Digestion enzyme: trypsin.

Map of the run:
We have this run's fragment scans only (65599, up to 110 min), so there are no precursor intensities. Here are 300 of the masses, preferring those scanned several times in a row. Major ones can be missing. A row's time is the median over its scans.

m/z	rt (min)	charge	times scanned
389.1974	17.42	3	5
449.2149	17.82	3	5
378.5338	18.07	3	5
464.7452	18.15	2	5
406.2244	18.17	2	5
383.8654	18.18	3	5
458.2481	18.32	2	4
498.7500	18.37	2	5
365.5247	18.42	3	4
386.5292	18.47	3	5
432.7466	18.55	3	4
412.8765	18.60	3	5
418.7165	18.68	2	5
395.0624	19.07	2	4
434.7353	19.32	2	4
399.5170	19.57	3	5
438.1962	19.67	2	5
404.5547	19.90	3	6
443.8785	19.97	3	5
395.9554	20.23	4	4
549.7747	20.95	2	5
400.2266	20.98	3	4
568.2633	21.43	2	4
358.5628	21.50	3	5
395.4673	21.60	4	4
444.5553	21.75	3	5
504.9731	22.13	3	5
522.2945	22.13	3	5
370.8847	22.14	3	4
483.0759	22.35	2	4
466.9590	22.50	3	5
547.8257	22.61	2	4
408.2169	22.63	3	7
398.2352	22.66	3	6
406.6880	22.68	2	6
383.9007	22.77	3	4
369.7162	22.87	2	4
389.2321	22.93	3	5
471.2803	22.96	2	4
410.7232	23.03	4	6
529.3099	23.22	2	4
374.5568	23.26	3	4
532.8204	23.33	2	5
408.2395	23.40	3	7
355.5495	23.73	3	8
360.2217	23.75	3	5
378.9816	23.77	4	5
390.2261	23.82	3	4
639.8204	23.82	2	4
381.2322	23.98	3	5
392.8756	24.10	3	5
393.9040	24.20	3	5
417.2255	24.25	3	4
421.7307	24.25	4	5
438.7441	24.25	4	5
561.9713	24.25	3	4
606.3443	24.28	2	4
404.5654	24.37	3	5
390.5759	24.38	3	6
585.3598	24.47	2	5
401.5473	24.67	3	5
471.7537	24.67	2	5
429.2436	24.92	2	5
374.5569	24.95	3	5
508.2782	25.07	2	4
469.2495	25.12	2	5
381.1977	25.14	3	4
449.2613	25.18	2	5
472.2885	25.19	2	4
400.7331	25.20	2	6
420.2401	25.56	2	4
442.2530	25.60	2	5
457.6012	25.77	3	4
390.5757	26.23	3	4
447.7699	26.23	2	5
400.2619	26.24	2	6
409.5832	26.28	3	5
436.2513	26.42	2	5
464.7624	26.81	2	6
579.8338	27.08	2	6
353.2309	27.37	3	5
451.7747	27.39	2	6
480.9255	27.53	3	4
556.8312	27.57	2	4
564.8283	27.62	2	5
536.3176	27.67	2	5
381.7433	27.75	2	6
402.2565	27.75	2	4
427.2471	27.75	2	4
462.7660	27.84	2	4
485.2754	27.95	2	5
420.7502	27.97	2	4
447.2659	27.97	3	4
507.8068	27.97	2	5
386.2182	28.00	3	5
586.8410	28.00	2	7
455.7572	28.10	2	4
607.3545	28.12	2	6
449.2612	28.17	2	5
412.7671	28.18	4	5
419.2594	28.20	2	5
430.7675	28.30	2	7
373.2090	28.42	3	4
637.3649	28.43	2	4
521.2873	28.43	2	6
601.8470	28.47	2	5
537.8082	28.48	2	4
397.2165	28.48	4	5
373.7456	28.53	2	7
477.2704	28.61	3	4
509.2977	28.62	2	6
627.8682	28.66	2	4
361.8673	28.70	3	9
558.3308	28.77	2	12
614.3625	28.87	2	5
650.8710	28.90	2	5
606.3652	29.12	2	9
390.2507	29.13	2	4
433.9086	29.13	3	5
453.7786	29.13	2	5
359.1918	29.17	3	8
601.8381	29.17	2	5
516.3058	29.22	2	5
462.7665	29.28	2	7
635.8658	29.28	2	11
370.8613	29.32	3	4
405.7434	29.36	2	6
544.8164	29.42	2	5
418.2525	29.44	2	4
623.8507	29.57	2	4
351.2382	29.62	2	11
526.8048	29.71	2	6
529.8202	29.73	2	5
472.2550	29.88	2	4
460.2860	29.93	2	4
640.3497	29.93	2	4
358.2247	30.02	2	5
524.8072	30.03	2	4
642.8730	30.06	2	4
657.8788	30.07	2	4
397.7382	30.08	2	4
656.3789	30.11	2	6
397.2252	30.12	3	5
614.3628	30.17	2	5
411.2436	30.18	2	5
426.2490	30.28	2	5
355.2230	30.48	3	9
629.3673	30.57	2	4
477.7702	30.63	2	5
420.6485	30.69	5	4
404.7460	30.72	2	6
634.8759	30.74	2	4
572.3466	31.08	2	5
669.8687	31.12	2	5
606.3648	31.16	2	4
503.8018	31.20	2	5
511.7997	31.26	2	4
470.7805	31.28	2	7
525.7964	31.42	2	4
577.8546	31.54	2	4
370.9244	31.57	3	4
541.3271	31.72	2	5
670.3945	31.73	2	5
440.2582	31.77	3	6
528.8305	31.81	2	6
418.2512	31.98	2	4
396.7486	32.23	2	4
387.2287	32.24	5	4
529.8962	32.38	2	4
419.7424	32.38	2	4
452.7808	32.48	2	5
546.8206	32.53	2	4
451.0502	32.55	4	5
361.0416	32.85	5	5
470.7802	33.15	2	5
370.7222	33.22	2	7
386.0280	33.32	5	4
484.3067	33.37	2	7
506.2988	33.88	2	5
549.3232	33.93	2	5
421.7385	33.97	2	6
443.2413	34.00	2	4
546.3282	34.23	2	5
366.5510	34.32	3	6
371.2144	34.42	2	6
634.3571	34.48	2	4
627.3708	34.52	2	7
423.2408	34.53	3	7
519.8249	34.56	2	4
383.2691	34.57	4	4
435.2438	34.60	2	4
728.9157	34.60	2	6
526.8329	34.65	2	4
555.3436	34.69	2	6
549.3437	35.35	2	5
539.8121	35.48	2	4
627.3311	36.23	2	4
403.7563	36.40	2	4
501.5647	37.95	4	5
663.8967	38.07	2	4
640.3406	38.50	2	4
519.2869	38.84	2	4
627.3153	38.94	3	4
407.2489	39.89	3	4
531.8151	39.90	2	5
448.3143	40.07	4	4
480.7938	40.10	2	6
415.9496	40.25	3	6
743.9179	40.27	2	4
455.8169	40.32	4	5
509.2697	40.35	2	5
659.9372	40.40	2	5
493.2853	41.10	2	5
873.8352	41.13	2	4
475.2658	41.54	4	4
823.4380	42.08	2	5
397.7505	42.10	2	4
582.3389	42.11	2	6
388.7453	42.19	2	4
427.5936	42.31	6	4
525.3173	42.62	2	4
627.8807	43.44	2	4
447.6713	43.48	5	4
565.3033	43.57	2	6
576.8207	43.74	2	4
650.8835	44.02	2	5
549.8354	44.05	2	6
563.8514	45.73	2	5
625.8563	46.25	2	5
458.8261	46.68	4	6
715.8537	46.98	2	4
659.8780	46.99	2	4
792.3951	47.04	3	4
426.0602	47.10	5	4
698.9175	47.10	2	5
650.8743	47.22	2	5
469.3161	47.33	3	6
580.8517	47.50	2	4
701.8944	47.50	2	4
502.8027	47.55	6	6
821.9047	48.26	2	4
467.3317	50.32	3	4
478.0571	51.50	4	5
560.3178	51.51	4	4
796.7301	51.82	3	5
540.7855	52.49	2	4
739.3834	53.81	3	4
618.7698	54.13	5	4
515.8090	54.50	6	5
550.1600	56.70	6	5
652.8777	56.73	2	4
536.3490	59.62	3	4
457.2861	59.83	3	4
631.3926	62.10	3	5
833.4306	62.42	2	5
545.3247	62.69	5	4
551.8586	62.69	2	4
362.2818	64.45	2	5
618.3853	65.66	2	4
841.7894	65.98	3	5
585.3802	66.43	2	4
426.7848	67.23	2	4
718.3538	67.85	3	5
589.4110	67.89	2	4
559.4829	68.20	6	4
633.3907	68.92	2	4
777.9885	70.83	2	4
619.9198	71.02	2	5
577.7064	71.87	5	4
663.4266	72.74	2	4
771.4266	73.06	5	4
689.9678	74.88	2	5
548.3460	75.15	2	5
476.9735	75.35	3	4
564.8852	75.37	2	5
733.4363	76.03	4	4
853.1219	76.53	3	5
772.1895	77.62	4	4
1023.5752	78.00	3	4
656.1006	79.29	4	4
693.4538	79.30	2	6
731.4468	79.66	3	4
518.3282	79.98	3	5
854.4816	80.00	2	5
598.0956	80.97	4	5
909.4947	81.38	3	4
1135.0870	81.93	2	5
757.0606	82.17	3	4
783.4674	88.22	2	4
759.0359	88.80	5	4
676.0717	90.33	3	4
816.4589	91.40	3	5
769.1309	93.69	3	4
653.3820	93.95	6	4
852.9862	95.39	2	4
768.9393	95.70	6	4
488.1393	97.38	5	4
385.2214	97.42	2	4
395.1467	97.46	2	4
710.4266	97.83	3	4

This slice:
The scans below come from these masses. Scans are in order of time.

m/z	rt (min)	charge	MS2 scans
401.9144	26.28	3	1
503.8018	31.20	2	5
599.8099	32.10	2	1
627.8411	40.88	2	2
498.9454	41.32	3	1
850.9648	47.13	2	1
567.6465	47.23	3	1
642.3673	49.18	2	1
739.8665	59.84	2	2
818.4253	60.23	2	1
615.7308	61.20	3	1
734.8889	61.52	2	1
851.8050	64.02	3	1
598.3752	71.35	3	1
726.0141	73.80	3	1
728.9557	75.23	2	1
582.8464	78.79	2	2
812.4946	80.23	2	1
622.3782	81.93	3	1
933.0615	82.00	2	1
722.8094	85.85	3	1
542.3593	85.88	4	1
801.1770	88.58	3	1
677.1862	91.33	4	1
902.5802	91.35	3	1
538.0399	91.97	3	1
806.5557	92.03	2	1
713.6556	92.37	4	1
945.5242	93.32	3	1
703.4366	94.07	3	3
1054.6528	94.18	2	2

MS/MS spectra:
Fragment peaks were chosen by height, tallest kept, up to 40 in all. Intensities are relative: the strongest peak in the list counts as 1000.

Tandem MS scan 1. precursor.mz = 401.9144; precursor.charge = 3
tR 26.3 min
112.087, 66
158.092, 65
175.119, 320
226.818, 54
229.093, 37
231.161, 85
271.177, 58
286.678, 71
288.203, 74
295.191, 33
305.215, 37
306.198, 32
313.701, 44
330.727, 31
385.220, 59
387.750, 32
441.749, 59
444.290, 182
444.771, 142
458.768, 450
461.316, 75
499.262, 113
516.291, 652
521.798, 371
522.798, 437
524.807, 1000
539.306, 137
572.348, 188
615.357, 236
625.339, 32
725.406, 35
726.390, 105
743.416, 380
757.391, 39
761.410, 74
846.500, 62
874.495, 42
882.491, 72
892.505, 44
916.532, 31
Best hit: (tmtpro)-RQVNNLR, probability 98%
Matched peaks: 175.119 = y1+ | 288.203 = y2+ | 516.291 = y4+ | 615.357 = y5+ | 743.416 = y6+ | 461.316 = b1+ | 231.161 = b1++ | 295.191 = b2++ | 916.532 = b5+ | 458.768 = b5++ | 158.092 = y1-NH3+ | 271.177 = y2-NH3+ | 385.220 = y3-NH3+ | 499.262 = y4-NH3+ | 726.390 = y6-NH3+ | 572.348 = b2-NH3+ | 286.678 = b2-NH3++ | 229.093 = int(NN) | 112.087 = immonium R-NH3 | 305.215 = whole tag

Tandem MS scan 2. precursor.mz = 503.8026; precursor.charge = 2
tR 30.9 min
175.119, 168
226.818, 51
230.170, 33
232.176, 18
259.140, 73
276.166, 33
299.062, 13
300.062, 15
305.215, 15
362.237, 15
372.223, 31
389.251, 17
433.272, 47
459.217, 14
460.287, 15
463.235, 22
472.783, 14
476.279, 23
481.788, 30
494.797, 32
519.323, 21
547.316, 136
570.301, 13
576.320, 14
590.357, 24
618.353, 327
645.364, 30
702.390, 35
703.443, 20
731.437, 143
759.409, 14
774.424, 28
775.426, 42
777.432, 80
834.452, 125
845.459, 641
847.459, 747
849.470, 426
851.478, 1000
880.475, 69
Best hit: (tmtpro)-GGGAALTR, probability 99%
Matched peaks: 175.119 = y1+ | 276.166 = y2+ | 389.251 = y3+ | 460.287 = y4+ | 645.364 = y7+ | 362.237 = b1+ | 476.279 = b3+ | 547.316 = b4+ | 618.353 = b5+ | 731.437 = b6+ | 259.140 = y2-NH3+ | 372.223 = y3-NH3+ | 519.323 = a4+ | 590.357 = a5+ | 703.443 = a6+ | 494.797 = precursor-H2O++ | 305.215 = whole tag

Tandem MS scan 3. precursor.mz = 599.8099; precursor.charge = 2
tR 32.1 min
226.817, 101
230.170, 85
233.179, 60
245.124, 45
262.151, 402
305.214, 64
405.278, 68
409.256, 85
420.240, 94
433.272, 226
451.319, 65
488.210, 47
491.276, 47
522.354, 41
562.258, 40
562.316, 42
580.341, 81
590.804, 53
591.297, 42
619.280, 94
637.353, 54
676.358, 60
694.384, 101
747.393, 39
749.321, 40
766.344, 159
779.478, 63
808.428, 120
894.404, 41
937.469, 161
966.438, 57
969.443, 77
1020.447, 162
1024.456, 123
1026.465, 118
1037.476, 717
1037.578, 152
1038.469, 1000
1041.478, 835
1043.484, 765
Best hit: (tmtpro)-QFGGNESR, probability 99%
Matched peaks: 262.151 = y2+ | 562.258 = y5+ | 619.280 = y6+ | 766.344 = y7+ | 433.272 = b1+ | 580.341 = b2+ | 694.384 = b4+ | 808.428 = b5+ | 937.469 = b6+ | 245.124 = y2-NH3+ | 488.210 = y4-NH3+ | 749.321 = y7-NH3+ | 405.278 = a1+ | 590.804 = precursor-H2O++ | 591.297 = precursor-NH3++ | 305.214 = whole tag

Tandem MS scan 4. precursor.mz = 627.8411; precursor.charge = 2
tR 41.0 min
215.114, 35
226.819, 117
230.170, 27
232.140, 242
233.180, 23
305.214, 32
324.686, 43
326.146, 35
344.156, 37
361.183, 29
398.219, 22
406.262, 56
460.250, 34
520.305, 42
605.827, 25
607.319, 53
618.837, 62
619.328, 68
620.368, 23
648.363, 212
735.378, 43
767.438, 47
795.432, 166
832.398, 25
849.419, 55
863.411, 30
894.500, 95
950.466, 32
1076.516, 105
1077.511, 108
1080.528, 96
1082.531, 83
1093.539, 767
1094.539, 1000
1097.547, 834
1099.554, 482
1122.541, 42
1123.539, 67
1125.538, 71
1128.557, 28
Best hit: (tmtpro)-TNQFVEGR, probability 99%
Matched peaks: 232.140 = y2+ | 361.183 = y3+ | 460.250 = y4+ | 607.319 = y5+ | 735.378 = y6+ | 849.419 = y7+ | 406.262 = b1+ | 520.305 = b2+ | 648.363 = b3+ | 795.432 = b4+ | 894.500 = b5+ | 215.114 = y2-NH3+ | 344.156 = y3-NH3+ | 832.398 = y7-NH3+ | 620.368 = a3+ | 767.438 = a4+ | 618.837 = precursor-H2O++ | 619.328 = precursor-NH3++ | 305.214 = whole tag

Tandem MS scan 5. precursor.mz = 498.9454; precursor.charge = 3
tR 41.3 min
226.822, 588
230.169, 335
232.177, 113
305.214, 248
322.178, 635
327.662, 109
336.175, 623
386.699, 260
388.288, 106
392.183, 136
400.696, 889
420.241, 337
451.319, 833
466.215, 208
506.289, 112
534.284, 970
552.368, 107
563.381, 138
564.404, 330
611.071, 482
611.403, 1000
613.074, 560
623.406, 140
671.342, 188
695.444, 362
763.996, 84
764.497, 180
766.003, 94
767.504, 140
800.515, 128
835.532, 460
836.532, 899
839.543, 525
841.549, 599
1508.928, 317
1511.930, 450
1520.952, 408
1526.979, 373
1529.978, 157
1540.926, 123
Best hit: (tmtpro)-DNHEMIK(tmtpro), probability 99%
Matched peaks: 451.319 = y1+ | 564.404 = y2+ | 695.444 = y3+ | 420.241 = b1+ | 534.284 = b2+ | 671.342 = b3+ | 336.175 = b3++ | 400.696 = b4++ | 466.215 = b5++ | 327.662 = b3-NH3++ | 392.183 = b4-NH3++ | 506.289 = a2+ | 305.214 = whole tag

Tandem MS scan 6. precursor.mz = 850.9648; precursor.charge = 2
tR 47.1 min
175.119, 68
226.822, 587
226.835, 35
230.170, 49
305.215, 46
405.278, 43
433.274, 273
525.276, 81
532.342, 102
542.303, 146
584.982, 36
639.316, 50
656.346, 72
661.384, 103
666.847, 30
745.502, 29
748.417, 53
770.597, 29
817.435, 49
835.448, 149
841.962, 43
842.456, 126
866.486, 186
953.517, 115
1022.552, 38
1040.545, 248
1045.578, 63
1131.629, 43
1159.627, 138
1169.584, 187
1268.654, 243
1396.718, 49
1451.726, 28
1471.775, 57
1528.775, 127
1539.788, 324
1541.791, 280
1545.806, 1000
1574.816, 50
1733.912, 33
Best hit: (tmtpro)-QVESSPLNPAQAR, probability 99%
Matched peaks: 175.119 = y1+ | 542.303 = y5+ | 656.346 = y6+ | 866.486 = y8+ | 953.517 = y9+ | 1040.545 = y10+ | 1169.584 = y11+ | 1268.654 = y12+ | 433.274 = b1+ | 532.342 = b2+ | 661.384 = b3+ | 748.417 = b4+ | 835.448 = b5+ | 1045.578 = b7+ | 1159.627 = b8+ | 525.276 = y5-NH3+ | 639.316 = y6-NH3+ | 817.435 = b5-H2O+ | 405.278 = a1+ | 1131.629 = a8+ | 841.962 = precursor-H2O++ | 842.456 = precursor-NH3++ | 305.215 = whole tag

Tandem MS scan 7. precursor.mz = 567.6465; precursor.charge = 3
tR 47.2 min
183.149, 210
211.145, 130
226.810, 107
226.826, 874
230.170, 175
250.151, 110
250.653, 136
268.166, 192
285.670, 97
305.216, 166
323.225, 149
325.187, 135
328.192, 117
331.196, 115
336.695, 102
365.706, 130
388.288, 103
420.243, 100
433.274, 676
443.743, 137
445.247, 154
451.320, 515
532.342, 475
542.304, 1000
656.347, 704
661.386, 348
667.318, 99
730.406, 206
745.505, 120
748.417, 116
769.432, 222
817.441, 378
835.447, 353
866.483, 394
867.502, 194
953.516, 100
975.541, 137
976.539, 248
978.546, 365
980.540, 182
The same neutral mass as scan 6, in a different charge state and at about the same time. The peaks in common include that scan's b2+, b3+, b4+, b5+, y5+, y6+, y8+ and y9+.
Best hit: (tmtpro)-QVESSPLNPAQAR, probability 99%
Matched peaks: 445.247 = y4+ | 542.304 = y5+ | 656.347 = y6+ | 769.432 = y7+ | 866.483 = y8+ | 953.516 = y9+ | 433.274 = b1+ | 532.342 = b2+ | 661.386 = b3+ | 748.417 = b4+ | 835.447 = b5+ | 730.406 = b4-H2O+ | 817.441 = b5-H2O+ | 183.149 = int(PL-CO) | 211.145 = int(PL) | 325.187 = int(PLN) | 305.216 = whole tag

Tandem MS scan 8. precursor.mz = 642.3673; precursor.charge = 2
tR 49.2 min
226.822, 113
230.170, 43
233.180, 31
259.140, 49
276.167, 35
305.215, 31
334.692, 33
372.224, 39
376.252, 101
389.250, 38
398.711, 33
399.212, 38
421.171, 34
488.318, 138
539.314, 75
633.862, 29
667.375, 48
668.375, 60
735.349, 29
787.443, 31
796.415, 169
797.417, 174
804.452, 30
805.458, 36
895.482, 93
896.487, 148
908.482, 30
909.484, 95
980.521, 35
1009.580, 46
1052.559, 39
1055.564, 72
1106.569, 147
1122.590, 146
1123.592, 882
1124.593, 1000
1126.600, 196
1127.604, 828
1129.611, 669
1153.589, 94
Best hit: (tmtpro)-AYQEVITR, probability 90%
Matched peaks: 276.167 = y2+ | 389.250 = y3+ | 488.318 = y4+ | 908.482 = y7+ | 376.252 = b1+ | 539.314 = b2+ | 667.375 = b3+ | 796.415 = b4+ | 895.482 = b5+ | 259.140 = y2-NH3+ | 372.224 = y3-NH3+ | 305.215 = whole tag | 797.417 = b4+ 13C

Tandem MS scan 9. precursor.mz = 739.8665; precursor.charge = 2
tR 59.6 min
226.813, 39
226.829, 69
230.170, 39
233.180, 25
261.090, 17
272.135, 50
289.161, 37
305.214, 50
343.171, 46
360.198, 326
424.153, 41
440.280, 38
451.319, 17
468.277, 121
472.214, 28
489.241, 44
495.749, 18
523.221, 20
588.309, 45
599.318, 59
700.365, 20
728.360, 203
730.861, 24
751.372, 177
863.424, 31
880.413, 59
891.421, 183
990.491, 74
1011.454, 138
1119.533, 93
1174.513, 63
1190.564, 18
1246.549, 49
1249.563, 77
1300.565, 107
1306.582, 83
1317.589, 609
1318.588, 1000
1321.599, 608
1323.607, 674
Best hit: (tmtpro)-YMEYVEAGGR, probability 99%
Matched peaks: 289.161 = y3+ | 360.198 = y4+ | 489.241 = y5+ | 588.309 = y6+ | 751.372 = y7+ | 880.413 = y8+ | 1011.454 = y9+ | 468.277 = b1+ | 599.318 = b2+ | 728.360 = b3+ | 891.421 = b4+ | 990.491 = b5+ | 1119.533 = b6+ | 1190.564 = b7+ | 272.135 = y3-NH3+ | 343.171 = y4-NH3+ | 472.214 = y5-NH3+ | 440.280 = a1+ | 700.365 = a3+ | 863.424 = a4+ | 730.861 = precursor-H2O++ | 424.153 = int(MEY) | 523.221 = int(MEYV) | 305.214 = whole tag

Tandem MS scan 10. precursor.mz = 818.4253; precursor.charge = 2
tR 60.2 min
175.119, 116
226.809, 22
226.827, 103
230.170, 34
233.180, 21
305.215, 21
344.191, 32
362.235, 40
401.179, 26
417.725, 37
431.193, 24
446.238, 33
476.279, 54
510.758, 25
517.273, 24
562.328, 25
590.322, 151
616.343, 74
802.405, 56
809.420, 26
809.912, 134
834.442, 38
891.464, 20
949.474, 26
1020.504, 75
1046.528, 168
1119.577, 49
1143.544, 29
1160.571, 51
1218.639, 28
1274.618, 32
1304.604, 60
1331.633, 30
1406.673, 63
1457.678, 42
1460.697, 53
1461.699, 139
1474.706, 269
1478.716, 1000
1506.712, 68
Best hit: (tmtpro)-GNNPFGEVVQDR, probability 99%
Matched peaks: 175.119 = y1+ | 517.273 = y4+ | 616.343 = y5+ | 802.405 = y7+ | 949.474 = y8+ | 1046.528 = y9+ | 1160.571 = y10+ | 1274.618 = y11+ | 362.235 = b1+ | 476.279 = b2+ | 590.322 = b3+ | 834.442 = b5+ | 891.464 = b6+ | 1020.504 = b7+ | 1119.577 = b8+ | 1218.639 = b9+ | 401.179 = y3-NH3+ | 1143.544 = y10-NH3+ | 562.328 = a3+ | 809.420 = precursor-H2O++ | 809.912 = precursor-NH3++ | 431.193 = int(PFGE) | 305.215 = whole tag

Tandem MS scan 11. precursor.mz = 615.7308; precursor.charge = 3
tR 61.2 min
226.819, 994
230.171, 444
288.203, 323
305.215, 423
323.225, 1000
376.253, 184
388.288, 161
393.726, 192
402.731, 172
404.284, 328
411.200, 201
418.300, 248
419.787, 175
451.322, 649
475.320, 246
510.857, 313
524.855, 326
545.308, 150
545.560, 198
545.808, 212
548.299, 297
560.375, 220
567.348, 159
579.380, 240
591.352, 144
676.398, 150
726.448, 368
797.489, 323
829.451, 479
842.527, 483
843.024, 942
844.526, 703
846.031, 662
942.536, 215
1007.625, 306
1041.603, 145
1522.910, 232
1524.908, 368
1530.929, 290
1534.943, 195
Best hit: (tmtpro)-K(tmtpro)TPLAFQK(tmtpro), probability 99%
Matched peaks: 451.322 = y1+ | 579.380 = y2+ | 726.448 = y3+ | 797.489 = y4+ | 1007.625 = y6+ | 419.787 = b2++ | 524.855 = b4++ | 560.375 = b5++ | 305.215 = whole tag

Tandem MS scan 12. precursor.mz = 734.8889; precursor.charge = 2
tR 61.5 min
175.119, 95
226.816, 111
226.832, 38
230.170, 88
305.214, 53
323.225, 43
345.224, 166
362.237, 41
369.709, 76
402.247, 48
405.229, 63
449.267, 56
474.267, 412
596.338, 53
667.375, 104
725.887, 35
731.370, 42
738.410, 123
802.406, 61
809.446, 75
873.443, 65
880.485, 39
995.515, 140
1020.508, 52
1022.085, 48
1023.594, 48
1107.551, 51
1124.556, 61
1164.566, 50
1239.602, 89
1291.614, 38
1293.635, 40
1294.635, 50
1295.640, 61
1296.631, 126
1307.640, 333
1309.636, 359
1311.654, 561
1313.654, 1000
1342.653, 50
Best hit: (tmtpro)-GSFAAAADELGR, probability 99%
Matched peaks: 175.119 = y1+ | 345.224 = y3+ | 474.267 = y4+ | 731.370 = y7+ | 802.406 = y8+ | 873.443 = y9+ | 1020.508 = y10+ | 1107.551 = y11+ | 362.237 = b1+ | 449.267 = b2+ | 596.338 = b3+ | 667.375 = b4+ | 738.410 = b5+ | 809.446 = b6+ | 880.485 = b7+ | 995.515 = b8+ | 1124.556 = b9+ | 725.887 = precursor-H2O++ | 305.214 = whole tag

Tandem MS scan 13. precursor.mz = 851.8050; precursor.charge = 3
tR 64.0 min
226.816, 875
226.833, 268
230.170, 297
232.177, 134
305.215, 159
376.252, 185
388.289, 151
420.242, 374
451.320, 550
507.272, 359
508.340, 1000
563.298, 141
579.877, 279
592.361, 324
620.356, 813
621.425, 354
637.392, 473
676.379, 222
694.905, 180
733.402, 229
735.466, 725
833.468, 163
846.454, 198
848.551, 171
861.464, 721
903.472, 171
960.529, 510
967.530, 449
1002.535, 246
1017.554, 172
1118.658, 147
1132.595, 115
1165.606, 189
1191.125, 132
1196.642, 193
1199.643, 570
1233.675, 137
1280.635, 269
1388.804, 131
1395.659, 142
Best hit: (tmtpro)-DSLPEGVYN(deam)DQFK(tmtpro)K(tmtpro), probability 99%
Matched peaks: 451.320 = y1+ | 579.877 = y4++ | 637.392 = y5++ | 1388.804 = y6+ | 694.905 = y6++ | 967.530 = y11++ | 420.242 = b1+ | 507.272 = b2+ | 620.356 = b3+ | 846.454 = b5+ | 903.472 = b6+ | 1002.535 = b7+ | 1165.606 = b8+ | 1280.635 = b9+ | 1395.659 = b10+ | 592.361 = a3+ | 305.215 = whole tag

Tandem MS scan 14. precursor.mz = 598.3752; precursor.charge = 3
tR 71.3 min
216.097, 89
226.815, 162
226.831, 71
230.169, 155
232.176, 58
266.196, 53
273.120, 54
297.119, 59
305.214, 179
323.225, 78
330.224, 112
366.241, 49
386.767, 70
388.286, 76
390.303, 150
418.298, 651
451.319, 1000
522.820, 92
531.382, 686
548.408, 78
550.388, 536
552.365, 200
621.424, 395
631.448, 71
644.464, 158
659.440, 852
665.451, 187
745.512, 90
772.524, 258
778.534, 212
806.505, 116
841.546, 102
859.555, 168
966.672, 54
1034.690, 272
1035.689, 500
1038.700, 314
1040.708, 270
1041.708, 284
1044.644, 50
Best hit: (tmtpro)-LLQLSQGQAVK(tmtpro), probability 99%
Matched peaks: 451.319 = y1+ | 550.388 = y2+ | 621.424 = y3+ | 806.505 = y5+ | 418.298 = b1+ | 531.382 = b2+ | 659.440 = b3+ | 772.524 = b4+ | 859.555 = b5+ | 1044.644 = b7+ | 841.546 = b5-H2O+ | 390.303 = a1+ | 631.448 = a3+ | 216.097 = int(SQ) | 273.120 = int(SQG) | 305.214 = whole tag

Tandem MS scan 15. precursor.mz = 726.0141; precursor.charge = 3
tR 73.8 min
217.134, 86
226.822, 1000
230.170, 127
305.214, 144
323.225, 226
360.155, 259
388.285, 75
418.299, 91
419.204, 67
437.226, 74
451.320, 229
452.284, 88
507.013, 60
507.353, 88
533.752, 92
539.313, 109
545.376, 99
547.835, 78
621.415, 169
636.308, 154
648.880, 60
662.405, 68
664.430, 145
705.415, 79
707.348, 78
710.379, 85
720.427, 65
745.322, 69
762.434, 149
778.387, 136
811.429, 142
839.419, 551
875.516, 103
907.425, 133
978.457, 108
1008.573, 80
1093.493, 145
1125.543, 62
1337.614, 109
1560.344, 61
Best hit: (tmtpro)-FSNGEPFDAEAAAENFR, probability 99%
Matched peaks: 636.308 = y5+ | 707.348 = y6+ | 778.387 = y7+ | 907.425 = y8+ | 978.457 = y9+ | 1093.493 = y10+ | 1337.614 = y12+ | 452.284 = b1+ | 539.313 = b2+ | 710.379 = b4+ | 839.419 = b5+ | 419.204 = y3-NH3+ | 811.429 = a5+ | 360.155 = int(PFD) | 305.214 = whole tag

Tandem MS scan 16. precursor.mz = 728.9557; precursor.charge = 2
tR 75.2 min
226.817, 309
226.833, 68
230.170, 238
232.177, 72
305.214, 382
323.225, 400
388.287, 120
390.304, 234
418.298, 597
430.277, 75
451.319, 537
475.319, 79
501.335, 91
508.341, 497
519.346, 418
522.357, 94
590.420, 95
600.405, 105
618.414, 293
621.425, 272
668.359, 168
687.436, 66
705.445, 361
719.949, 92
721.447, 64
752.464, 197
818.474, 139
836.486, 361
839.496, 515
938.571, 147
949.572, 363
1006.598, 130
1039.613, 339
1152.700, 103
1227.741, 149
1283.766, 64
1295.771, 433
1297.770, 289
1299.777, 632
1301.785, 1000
Best hit: (tmtpro)-LTVSMLGK(tmtpro), probability 99%
Matched peaks: 451.319 = y1+ | 508.341 = y2+ | 621.425 = y3+ | 752.464 = y4+ | 839.496 = y5+ | 938.571 = y6+ | 1039.613 = y7+ | 418.298 = b1+ | 519.346 = b2+ | 618.414 = b3+ | 705.445 = b4+ | 836.486 = b5+ | 949.572 = b6+ | 1006.598 = b7+ | 501.335 = b2-H2O+ | 600.405 = b3-H2O+ | 687.436 = b4-H2O+ | 818.474 = b5-H2O+ | 390.304 = a1+ | 590.420 = a3+ | 719.949 = precursor-H2O++ | 305.214 = whole tag

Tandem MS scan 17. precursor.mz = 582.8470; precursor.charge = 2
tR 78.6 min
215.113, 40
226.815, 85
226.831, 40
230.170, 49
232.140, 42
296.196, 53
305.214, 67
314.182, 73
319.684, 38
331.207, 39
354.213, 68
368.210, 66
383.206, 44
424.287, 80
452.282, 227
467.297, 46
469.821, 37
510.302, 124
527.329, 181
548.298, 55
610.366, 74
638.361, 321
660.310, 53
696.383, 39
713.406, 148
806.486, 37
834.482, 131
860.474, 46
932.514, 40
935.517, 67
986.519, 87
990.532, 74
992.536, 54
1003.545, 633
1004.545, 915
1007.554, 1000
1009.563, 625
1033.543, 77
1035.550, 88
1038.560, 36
Best hit: (tmtpro)-FWPVVGR, probability 95%
Matched peaks: 232.140 = y2+ | 331.207 = y3+ | 527.329 = y5+ | 713.406 = y6+ | 452.282 = b1+ | 638.361 = b2+ | 834.482 = b4+ | 215.113 = y2-NH3+ | 314.182 = y3-NH3+ | 510.302 = y5-NH3+ | 696.383 = y6-NH3+ | 424.287 = a1+ | 610.366 = a2+ | 806.486 = a4+ | 296.196 = int(PVV) | 383.206 = int(WPV) | 305.214 = whole tag

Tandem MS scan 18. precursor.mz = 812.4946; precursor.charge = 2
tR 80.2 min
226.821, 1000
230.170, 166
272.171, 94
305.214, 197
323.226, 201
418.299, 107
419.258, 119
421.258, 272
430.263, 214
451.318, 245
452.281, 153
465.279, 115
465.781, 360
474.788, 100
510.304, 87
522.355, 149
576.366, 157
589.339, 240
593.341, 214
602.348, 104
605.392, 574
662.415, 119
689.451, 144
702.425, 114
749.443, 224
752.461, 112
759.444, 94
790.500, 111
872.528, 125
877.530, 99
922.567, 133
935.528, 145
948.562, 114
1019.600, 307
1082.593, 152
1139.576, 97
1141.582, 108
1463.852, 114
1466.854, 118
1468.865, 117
Best hit: (tmtpro)-FHLGLFPGK(tmtpro), probability 99%
Matched peaks: 451.318 = y1+ | 605.392 = y3+ | 752.461 = y4+ | 922.567 = y6+ | 452.281 = b1+ | 589.339 = b2+ | 702.425 = b3+ | 759.444 = b4+ | 872.528 = b5+ | 1019.600 = b6+ | 510.304 = b6++ | 305.214 = whole tag

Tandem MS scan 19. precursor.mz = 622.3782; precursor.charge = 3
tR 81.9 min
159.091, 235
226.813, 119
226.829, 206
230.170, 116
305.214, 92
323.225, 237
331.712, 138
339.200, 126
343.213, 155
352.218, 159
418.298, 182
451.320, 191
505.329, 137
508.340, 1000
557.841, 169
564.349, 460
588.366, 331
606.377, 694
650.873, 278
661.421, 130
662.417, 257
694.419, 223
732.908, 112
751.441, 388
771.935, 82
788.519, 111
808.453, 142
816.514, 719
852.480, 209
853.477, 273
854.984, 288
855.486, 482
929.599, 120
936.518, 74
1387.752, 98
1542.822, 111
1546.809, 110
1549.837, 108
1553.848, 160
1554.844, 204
Best hit: (tmtpro)-ISTPILNAGWGK(tmtpro), probability 99%
Matched peaks: 451.320 = y1+ | 508.340 = y2+ | 694.419 = y3+ | 751.441 = y4+ | 936.518 = y6+ | 418.298 = b1+ | 505.329 = b2+ | 606.377 = b3+ | 816.514 = b5+ | 929.599 = b6+ | 339.200 = y3-NH3++ | 588.366 = b3-H2O+ | 788.519 = a5+ | 159.091 = immonium W | 305.214 = whole tag

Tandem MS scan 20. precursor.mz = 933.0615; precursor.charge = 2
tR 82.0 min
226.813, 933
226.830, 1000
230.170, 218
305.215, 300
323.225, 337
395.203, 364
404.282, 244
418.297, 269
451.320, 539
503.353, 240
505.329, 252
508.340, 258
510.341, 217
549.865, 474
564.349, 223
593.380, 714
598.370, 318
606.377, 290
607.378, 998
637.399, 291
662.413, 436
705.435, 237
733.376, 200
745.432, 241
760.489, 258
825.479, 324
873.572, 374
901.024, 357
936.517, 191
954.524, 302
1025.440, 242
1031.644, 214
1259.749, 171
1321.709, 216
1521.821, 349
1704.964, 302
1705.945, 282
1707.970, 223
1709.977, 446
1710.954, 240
The same neutral mass as scan 19, at another charge and at about the same time. Shared peaks include scan 19's b1+, b2+, b3+, y1+, y2+ and y6+.
Best hit: (tmtpro)-ISTPILNAGWGK(tmtpro), probability 90%
Matched peaks: 451.320 = y1+ | 508.340 = y2+ | 936.517 = y6+ | 1259.749 = y9+ | 418.297 = b1+ | 505.329 = b2+ | 606.377 = b3+ | 305.215 = whole tag

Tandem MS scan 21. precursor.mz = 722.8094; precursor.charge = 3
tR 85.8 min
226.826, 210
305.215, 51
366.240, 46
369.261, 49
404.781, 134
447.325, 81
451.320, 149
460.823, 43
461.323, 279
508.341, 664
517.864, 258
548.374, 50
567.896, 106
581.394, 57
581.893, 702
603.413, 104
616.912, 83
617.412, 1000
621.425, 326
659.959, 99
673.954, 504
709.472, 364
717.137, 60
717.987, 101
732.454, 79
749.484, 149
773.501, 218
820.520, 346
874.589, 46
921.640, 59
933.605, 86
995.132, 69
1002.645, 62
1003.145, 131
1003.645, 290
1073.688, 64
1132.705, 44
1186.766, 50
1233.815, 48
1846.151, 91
Best hit: (tmtpro)-K(tmtpro)AILQAIAQIGK(tmtpro), probability 99%
Matched peaks: 451.320 = y1+ | 508.341 = y2+ | 621.425 = y3+ | 749.484 = y4+ | 820.520 = y5+ | 933.605 = y6+ | 1132.705 = y8+ | 369.261 = b1++ | 404.781 = b2++ | 921.640 = b3+ | 461.323 = b3++ | 517.864 = b4++ | 581.893 = b5++ | 1233.815 = b6+ | 617.412 = b6++ | 673.954 = b7++ | 709.472 = b8++ | 773.501 = b9++ | 603.413 = y3-H2O+ | 732.454 = y4-NH3+ | 717.137 = precursor-NH3+++ | 305.215 = whole tag

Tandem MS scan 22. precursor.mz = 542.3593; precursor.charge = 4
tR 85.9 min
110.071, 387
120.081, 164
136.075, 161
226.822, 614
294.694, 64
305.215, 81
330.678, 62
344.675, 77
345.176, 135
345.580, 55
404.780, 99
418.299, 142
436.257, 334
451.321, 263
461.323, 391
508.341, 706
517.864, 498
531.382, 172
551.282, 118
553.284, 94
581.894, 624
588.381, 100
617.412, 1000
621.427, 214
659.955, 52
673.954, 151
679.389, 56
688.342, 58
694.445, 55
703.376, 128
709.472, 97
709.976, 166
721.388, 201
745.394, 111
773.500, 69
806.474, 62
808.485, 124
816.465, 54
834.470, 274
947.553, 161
Same neutral mass as scan 21, at another charge and at about the same time. The peaks in common include that scan's b5++, b6++, b7++, b8++, b9++, y1+, y2+ and y3+.
Best hit: (tmtpro)-K(tmtpro)AILQAIAQIGK(tmtpro), probability 99%
Matched peaks: 451.321 = y1+ | 508.341 = y2+ | 621.427 = y3+ | 404.780 = b2++ | 461.323 = b3++ | 517.864 = b4++ | 581.894 = b5++ | 617.412 = b6++ | 673.954 = b7++ | 709.472 = b8++ | 773.500 = b9++ | 305.215 = whole tag | 709.976 = b8++ 13C

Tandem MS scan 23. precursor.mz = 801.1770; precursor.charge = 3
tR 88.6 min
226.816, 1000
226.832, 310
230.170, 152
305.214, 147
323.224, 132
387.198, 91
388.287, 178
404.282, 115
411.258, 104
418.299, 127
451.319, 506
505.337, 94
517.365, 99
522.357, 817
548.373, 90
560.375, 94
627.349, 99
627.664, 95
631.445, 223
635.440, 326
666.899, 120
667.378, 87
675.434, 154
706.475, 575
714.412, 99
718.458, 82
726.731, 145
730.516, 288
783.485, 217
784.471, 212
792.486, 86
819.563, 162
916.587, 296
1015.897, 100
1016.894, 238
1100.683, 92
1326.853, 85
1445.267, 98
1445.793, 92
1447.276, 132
Best hit: VVK(tmtpro)VWPSILQQIAIAK(tmtpro), probability 99%
Matched peaks: 451.319 = y1+ | 522.357 = y2+ | 635.440 = y3+ | 706.475 = y4+ | 819.563 = y5+ | 631.445 = b3+ | 730.516 = b4+ | 916.587 = b5+ | 1100.683 = b7+ | 1326.853 = b9+ | 505.337 = y2-NH3+ | 783.485 = b11-NH3++ | 411.258 = int(PSIL) | 667.378 = int(PSILQQ) | 718.458 = int(K(tmtpro)VW) | 305.214 = whole tag

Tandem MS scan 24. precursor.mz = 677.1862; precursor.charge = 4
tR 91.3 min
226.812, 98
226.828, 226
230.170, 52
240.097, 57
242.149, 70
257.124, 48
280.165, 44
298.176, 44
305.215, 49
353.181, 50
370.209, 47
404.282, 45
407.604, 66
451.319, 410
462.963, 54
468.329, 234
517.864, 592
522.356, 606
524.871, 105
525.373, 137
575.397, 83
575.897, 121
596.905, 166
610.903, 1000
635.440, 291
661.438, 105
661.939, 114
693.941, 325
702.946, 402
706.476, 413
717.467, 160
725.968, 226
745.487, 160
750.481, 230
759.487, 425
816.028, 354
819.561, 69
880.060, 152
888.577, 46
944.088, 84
Compared with scan 23, this peptide measures about 304.21 Da heavier. Recurring here: that scan's y1+, y2+, y3+, y4+ and y5+.
Best hit: (tmtpro)-VVK(tmtpro)VWPSILQQIAIAK(tmtpro), probability 99%
Matched peaks: 451.319 = y1+ | 522.356 = y2+ | 635.440 = y3+ | 706.476 = y4+ | 819.561 = y5+ | 404.282 = b1+ | 468.329 = b3++ | 517.864 = b4++ | 610.903 = b5++ | 702.946 = b7++ | 759.487 = b8++ | 816.028 = b9++ | 880.060 = b10++ | 944.088 = b11++ | 693.941 = b7-H2O++ | 750.481 = b8-H2O++ | 242.149 = int(LQ) | 257.124 = int(QQ) | 280.165 = int(PSI-H2O) | 298.176 = int(PSI) | 370.209 = int(LQQ) | 305.215 = whole tag

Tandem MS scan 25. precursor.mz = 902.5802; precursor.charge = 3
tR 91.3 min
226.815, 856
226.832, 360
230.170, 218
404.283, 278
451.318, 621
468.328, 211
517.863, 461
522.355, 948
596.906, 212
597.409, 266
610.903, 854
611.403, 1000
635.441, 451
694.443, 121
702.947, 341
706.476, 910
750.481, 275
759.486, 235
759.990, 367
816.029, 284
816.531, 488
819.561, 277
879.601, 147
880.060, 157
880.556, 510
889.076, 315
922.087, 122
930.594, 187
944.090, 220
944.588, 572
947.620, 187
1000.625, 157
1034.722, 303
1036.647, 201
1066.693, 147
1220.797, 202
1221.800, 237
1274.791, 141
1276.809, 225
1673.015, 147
Same neutral mass as scan 24, in a different charge state and at about the same time. Shared peaks include scan 24's b9++, b10++, b11++, y1+, y2+, y3+, y4+ and y5+.
Best hit: (tmtpro)-VVK(tmtpro)VWPSILQQIAIAK(tmtpro), probability 99%
Matched peaks: 451.318 = y1+ | 522.355 = y2+ | 635.441 = y3+ | 706.476 = y4+ | 819.561 = y5+ | 947.620 = y6+ | 404.283 = b1+ | 468.328 = b3++ | 1034.722 = b4+ | 517.863 = b4++ | 1220.797 = b5+ | 610.903 = b5++ | 702.947 = b7++ | 759.486 = b8++ | 816.029 = b9++ | 880.060 = b10++ | 944.090 = b11++ | 1000.625 = b12++ | 930.594 = y6-NH3+ | 750.481 = b8-H2O++ | 611.403 = b5++ 13C | 759.990 = b8++ 13C | 816.531 = b9++ 13C | 1221.800 = b5+ 13C

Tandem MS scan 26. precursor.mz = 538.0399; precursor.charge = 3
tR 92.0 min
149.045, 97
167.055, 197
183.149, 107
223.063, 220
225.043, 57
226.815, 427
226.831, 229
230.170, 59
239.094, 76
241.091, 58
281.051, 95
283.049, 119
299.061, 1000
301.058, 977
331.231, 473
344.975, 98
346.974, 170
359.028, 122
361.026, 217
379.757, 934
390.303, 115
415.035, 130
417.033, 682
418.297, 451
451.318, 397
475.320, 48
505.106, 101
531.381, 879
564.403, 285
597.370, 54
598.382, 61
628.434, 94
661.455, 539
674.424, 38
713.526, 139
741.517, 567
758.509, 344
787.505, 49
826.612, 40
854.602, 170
Best hit: (tmtpro)-LLPILPPLK(tmtpro), probability 99%
Matched peaks: 451.318 = y1+ | 564.403 = y2+ | 661.455 = y3+ | 331.231 = y3++ | 758.509 = y4+ | 379.757 = y4++ | 418.297 = b1+ | 531.381 = b2+ | 628.434 = b3+ | 741.517 = b4+ | 854.602 = b5+ | 390.303 = a1+ | 713.526 = a4+ | 826.612 = a5+

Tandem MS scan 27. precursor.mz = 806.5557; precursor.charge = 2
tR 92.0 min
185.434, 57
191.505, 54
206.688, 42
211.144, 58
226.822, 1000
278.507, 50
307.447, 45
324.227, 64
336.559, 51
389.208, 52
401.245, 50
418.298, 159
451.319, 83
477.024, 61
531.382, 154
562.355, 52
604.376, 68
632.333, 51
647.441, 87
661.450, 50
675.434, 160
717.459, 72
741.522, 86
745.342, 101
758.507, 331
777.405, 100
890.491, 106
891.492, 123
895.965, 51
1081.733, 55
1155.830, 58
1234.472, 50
Same neutral mass as scan 26, at another charge and at about the same time. Shared peaks include scan 26's b1+, b2+, b4+, y1+, y3+ and y4+.
Best hit: (tmtpro)-LLPILPPLK(tmtpro), probability 99%
Matched peaks: 451.319 = y1+ | 661.450 = y3+ | 758.507 = y4+ | 1081.733 = y7+ | 418.298 = b1+ | 531.382 = b2+ | 741.522 = b4+ | 324.227 = int(LPI)

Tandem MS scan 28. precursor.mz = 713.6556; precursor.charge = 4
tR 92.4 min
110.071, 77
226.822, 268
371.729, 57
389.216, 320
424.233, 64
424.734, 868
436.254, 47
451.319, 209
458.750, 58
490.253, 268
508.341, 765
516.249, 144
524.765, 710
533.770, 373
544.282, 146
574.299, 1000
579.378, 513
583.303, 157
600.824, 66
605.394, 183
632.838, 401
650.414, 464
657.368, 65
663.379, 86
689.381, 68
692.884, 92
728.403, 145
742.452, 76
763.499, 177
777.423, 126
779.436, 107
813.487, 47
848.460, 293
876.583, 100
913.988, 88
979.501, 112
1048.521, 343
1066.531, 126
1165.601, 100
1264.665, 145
Best hit: (tmtpro)-FQQAHNGILAAIEEVIAHGPK(tmtpro), probability 85%
Matched peaks: 451.319 = y1+ | 605.394 = y3+ | 742.452 = y4+ | 371.729 = y4++ | 813.487 = y5+ | 779.436 = b4+ | 458.750 = b5++ | 544.282 = b7++ | 600.824 = b8++ | 657.368 = b9++ | 692.884 = b10++ | 728.403 = b11++ | 913.988 = b14++ | 110.071 = immonium H

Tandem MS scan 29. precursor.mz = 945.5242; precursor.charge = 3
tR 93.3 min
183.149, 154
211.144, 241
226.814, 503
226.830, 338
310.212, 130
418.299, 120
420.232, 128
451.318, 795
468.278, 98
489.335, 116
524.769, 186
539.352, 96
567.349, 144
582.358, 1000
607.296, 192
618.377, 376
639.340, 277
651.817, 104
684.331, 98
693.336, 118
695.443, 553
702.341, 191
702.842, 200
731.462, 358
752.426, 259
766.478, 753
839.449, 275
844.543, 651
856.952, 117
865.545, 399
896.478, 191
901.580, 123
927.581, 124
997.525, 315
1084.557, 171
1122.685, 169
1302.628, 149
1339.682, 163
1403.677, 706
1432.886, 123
Best hit: (tmtpro)-YGNLSGTSM(ox)ATPLVSGLVALMK(tmtpro), probability 99%
Matched peaks: 451.318 = y1+ | 582.358 = y2+ | 695.443 = y3+ | 766.478 = y4+ | 865.545 = y5+ | 1122.685 = y8+ | 468.278 = b1+ | 639.340 = b3+ | 752.426 = b4+ | 839.449 = b5+ | 896.478 = b6+ | 997.525 = b7+ | 1084.557 = b8+ | 1302.628 = b10+ | 1403.677 = b11+ | 1339.682 = b11-CH4SO+ | 183.149 = int(PL-CO) | 211.144 = int(PL) | 310.212 = int(PLV) | 567.349 = int(PLVSGL)

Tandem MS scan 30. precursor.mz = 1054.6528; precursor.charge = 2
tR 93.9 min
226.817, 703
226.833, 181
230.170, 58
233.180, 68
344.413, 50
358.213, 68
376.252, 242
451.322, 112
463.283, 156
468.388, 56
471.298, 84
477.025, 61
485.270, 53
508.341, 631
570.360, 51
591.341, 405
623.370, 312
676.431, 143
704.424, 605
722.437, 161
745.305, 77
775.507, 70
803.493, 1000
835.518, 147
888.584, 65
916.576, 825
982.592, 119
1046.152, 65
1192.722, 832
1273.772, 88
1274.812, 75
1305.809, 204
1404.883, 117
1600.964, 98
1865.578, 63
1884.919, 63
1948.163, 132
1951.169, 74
Best hit: (tmtpro)-ASQLVLPLFLVDGK(tmtpro), probability 99%
Matched peaks: 451.322 = y1+ | 508.341 = y2+ | 623.370 = y3+ | 722.437 = y4+ | 835.518 = y5+ | 982.592 = y6+ | 1192.722 = y8+ | 1305.809 = y9+ | 1404.883 = y10+ | 376.252 = b1+ | 463.283 = b2+ | 591.341 = b3+ | 704.424 = b4+ | 803.493 = b5+ | 916.576 = b6+ | 1273.772 = b9+ | 1600.964 = b12+ | 676.431 = a4+ | 888.584 = a6+ | 1046.152 = precursor-NH3++ | 358.213 = int(PLF) | 471.298 = int(LPLF) | 570.360 = int(PLFLV)

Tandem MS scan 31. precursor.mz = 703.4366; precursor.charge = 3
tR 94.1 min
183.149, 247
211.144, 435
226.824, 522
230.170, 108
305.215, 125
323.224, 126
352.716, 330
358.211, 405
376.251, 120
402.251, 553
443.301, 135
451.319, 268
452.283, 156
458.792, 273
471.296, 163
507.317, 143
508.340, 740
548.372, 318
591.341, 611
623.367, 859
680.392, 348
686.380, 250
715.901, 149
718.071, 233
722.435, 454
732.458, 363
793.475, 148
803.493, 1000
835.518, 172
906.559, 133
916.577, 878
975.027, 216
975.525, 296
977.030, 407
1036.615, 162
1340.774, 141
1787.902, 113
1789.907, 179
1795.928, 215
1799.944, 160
Same neutral mass as scan 30, at another charge and at about the same time. Shared peaks include scan 30's b3+, b5+, b6+, y1+, y2+, y3+, y4+ and y5+.
Best hit: (tmtpro)-ASQLVLPLFLVDGK(tmtpro), probability 99%
Matched peaks: 451.319 = y1+ | 508.340 = y2+ | 623.367 = y3+ | 722.435 = y4+ | 835.518 = y5+ | 376.251 = b1+ | 591.341 = b3+ | 803.493 = b5+ | 916.577 = b6+ | 352.716 = y4-H2O++ | 183.149 = int(LP-CO) | 211.144 = int(LP) | 358.211 = int(PLF) | 471.296 = int(LPLF) | 305.215 = whole tag

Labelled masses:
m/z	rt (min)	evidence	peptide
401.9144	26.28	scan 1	(tmtpro)-RQVNNLR
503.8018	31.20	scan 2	(tmtpro)-GGGAALTR
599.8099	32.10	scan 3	(tmtpro)-QFGGNESR
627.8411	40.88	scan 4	(tmtpro)-TNQFVEGR
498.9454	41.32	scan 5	(tmtpro)-DNHEMIK(tmtpro)
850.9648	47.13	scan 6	(tmtpro)-QVESSPLNPAQAR
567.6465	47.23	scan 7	(tmtpro)-QVESSPLNPAQAR
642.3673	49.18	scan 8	(tmtpro)-AYQEVITR
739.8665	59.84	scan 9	(tmtpro)-YMEYVEAGGR
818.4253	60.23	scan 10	(tmtpro)-GNNPFGEVVQDR
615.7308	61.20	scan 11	(tmtpro)-K(tmtpro)TPLAFQK(tmtpro)
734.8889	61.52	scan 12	(tmtpro)-GSFAAAADELGR
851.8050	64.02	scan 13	(tmtpro)-DSLPEGVYN(deam)DQFK(tmtpro)K(tmtpro)
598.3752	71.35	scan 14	(tmtpro)-LLQLSQGQAVK(tmtpro)
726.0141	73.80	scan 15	(tmtpro)-FSNGEPFDAEAAAENFR
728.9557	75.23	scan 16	(tmtpro)-LTVSMLGK(tmtpro)
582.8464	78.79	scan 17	(tmtpro)-FWPVVGR
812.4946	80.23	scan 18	(tmtpro)-FHLGLFPGK(tmtpro)
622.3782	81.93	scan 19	(tmtpro)-ISTPILNAGWGK(tmtpro)
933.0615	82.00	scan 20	(tmtpro)-ISTPILNAGWGK(tmtpro)
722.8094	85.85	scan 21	(tmtpro)-K(tmtpro)AILQAIAQIGK(tmtpro)
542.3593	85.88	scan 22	(tmtpro)-K(tmtpro)AILQAIAQIGK(tmtpro)
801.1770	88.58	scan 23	VVK(tmtpro)VWPSILQQIAIAK(tmtpro)
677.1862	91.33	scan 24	(tmtpro)-VVK(tmtpro)VWPSILQQIAIAK(tmtpro)
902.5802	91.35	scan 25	(tmtpro)-VVK(tmtpro)VWPSILQQIAIAK(tmtpro)
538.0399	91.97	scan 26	(tmtpro)-LLPILPPLK(tmtpro)
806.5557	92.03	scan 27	(tmtpro)-LLPILPPLK(tmtpro)
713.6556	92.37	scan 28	(tmtpro)-FQQAHNGILAAIEEVIAHGPK(tmtpro)
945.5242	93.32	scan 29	(tmtpro)-YGNLSGTSM(ox)ATPLVSGLVALMK(tmtpro)
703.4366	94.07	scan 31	(tmtpro)-ASQLVLPLFLVDGK(tmtpro)
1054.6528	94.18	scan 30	(tmtpro)-ASQLVLPLFLVDGK(tmtpro)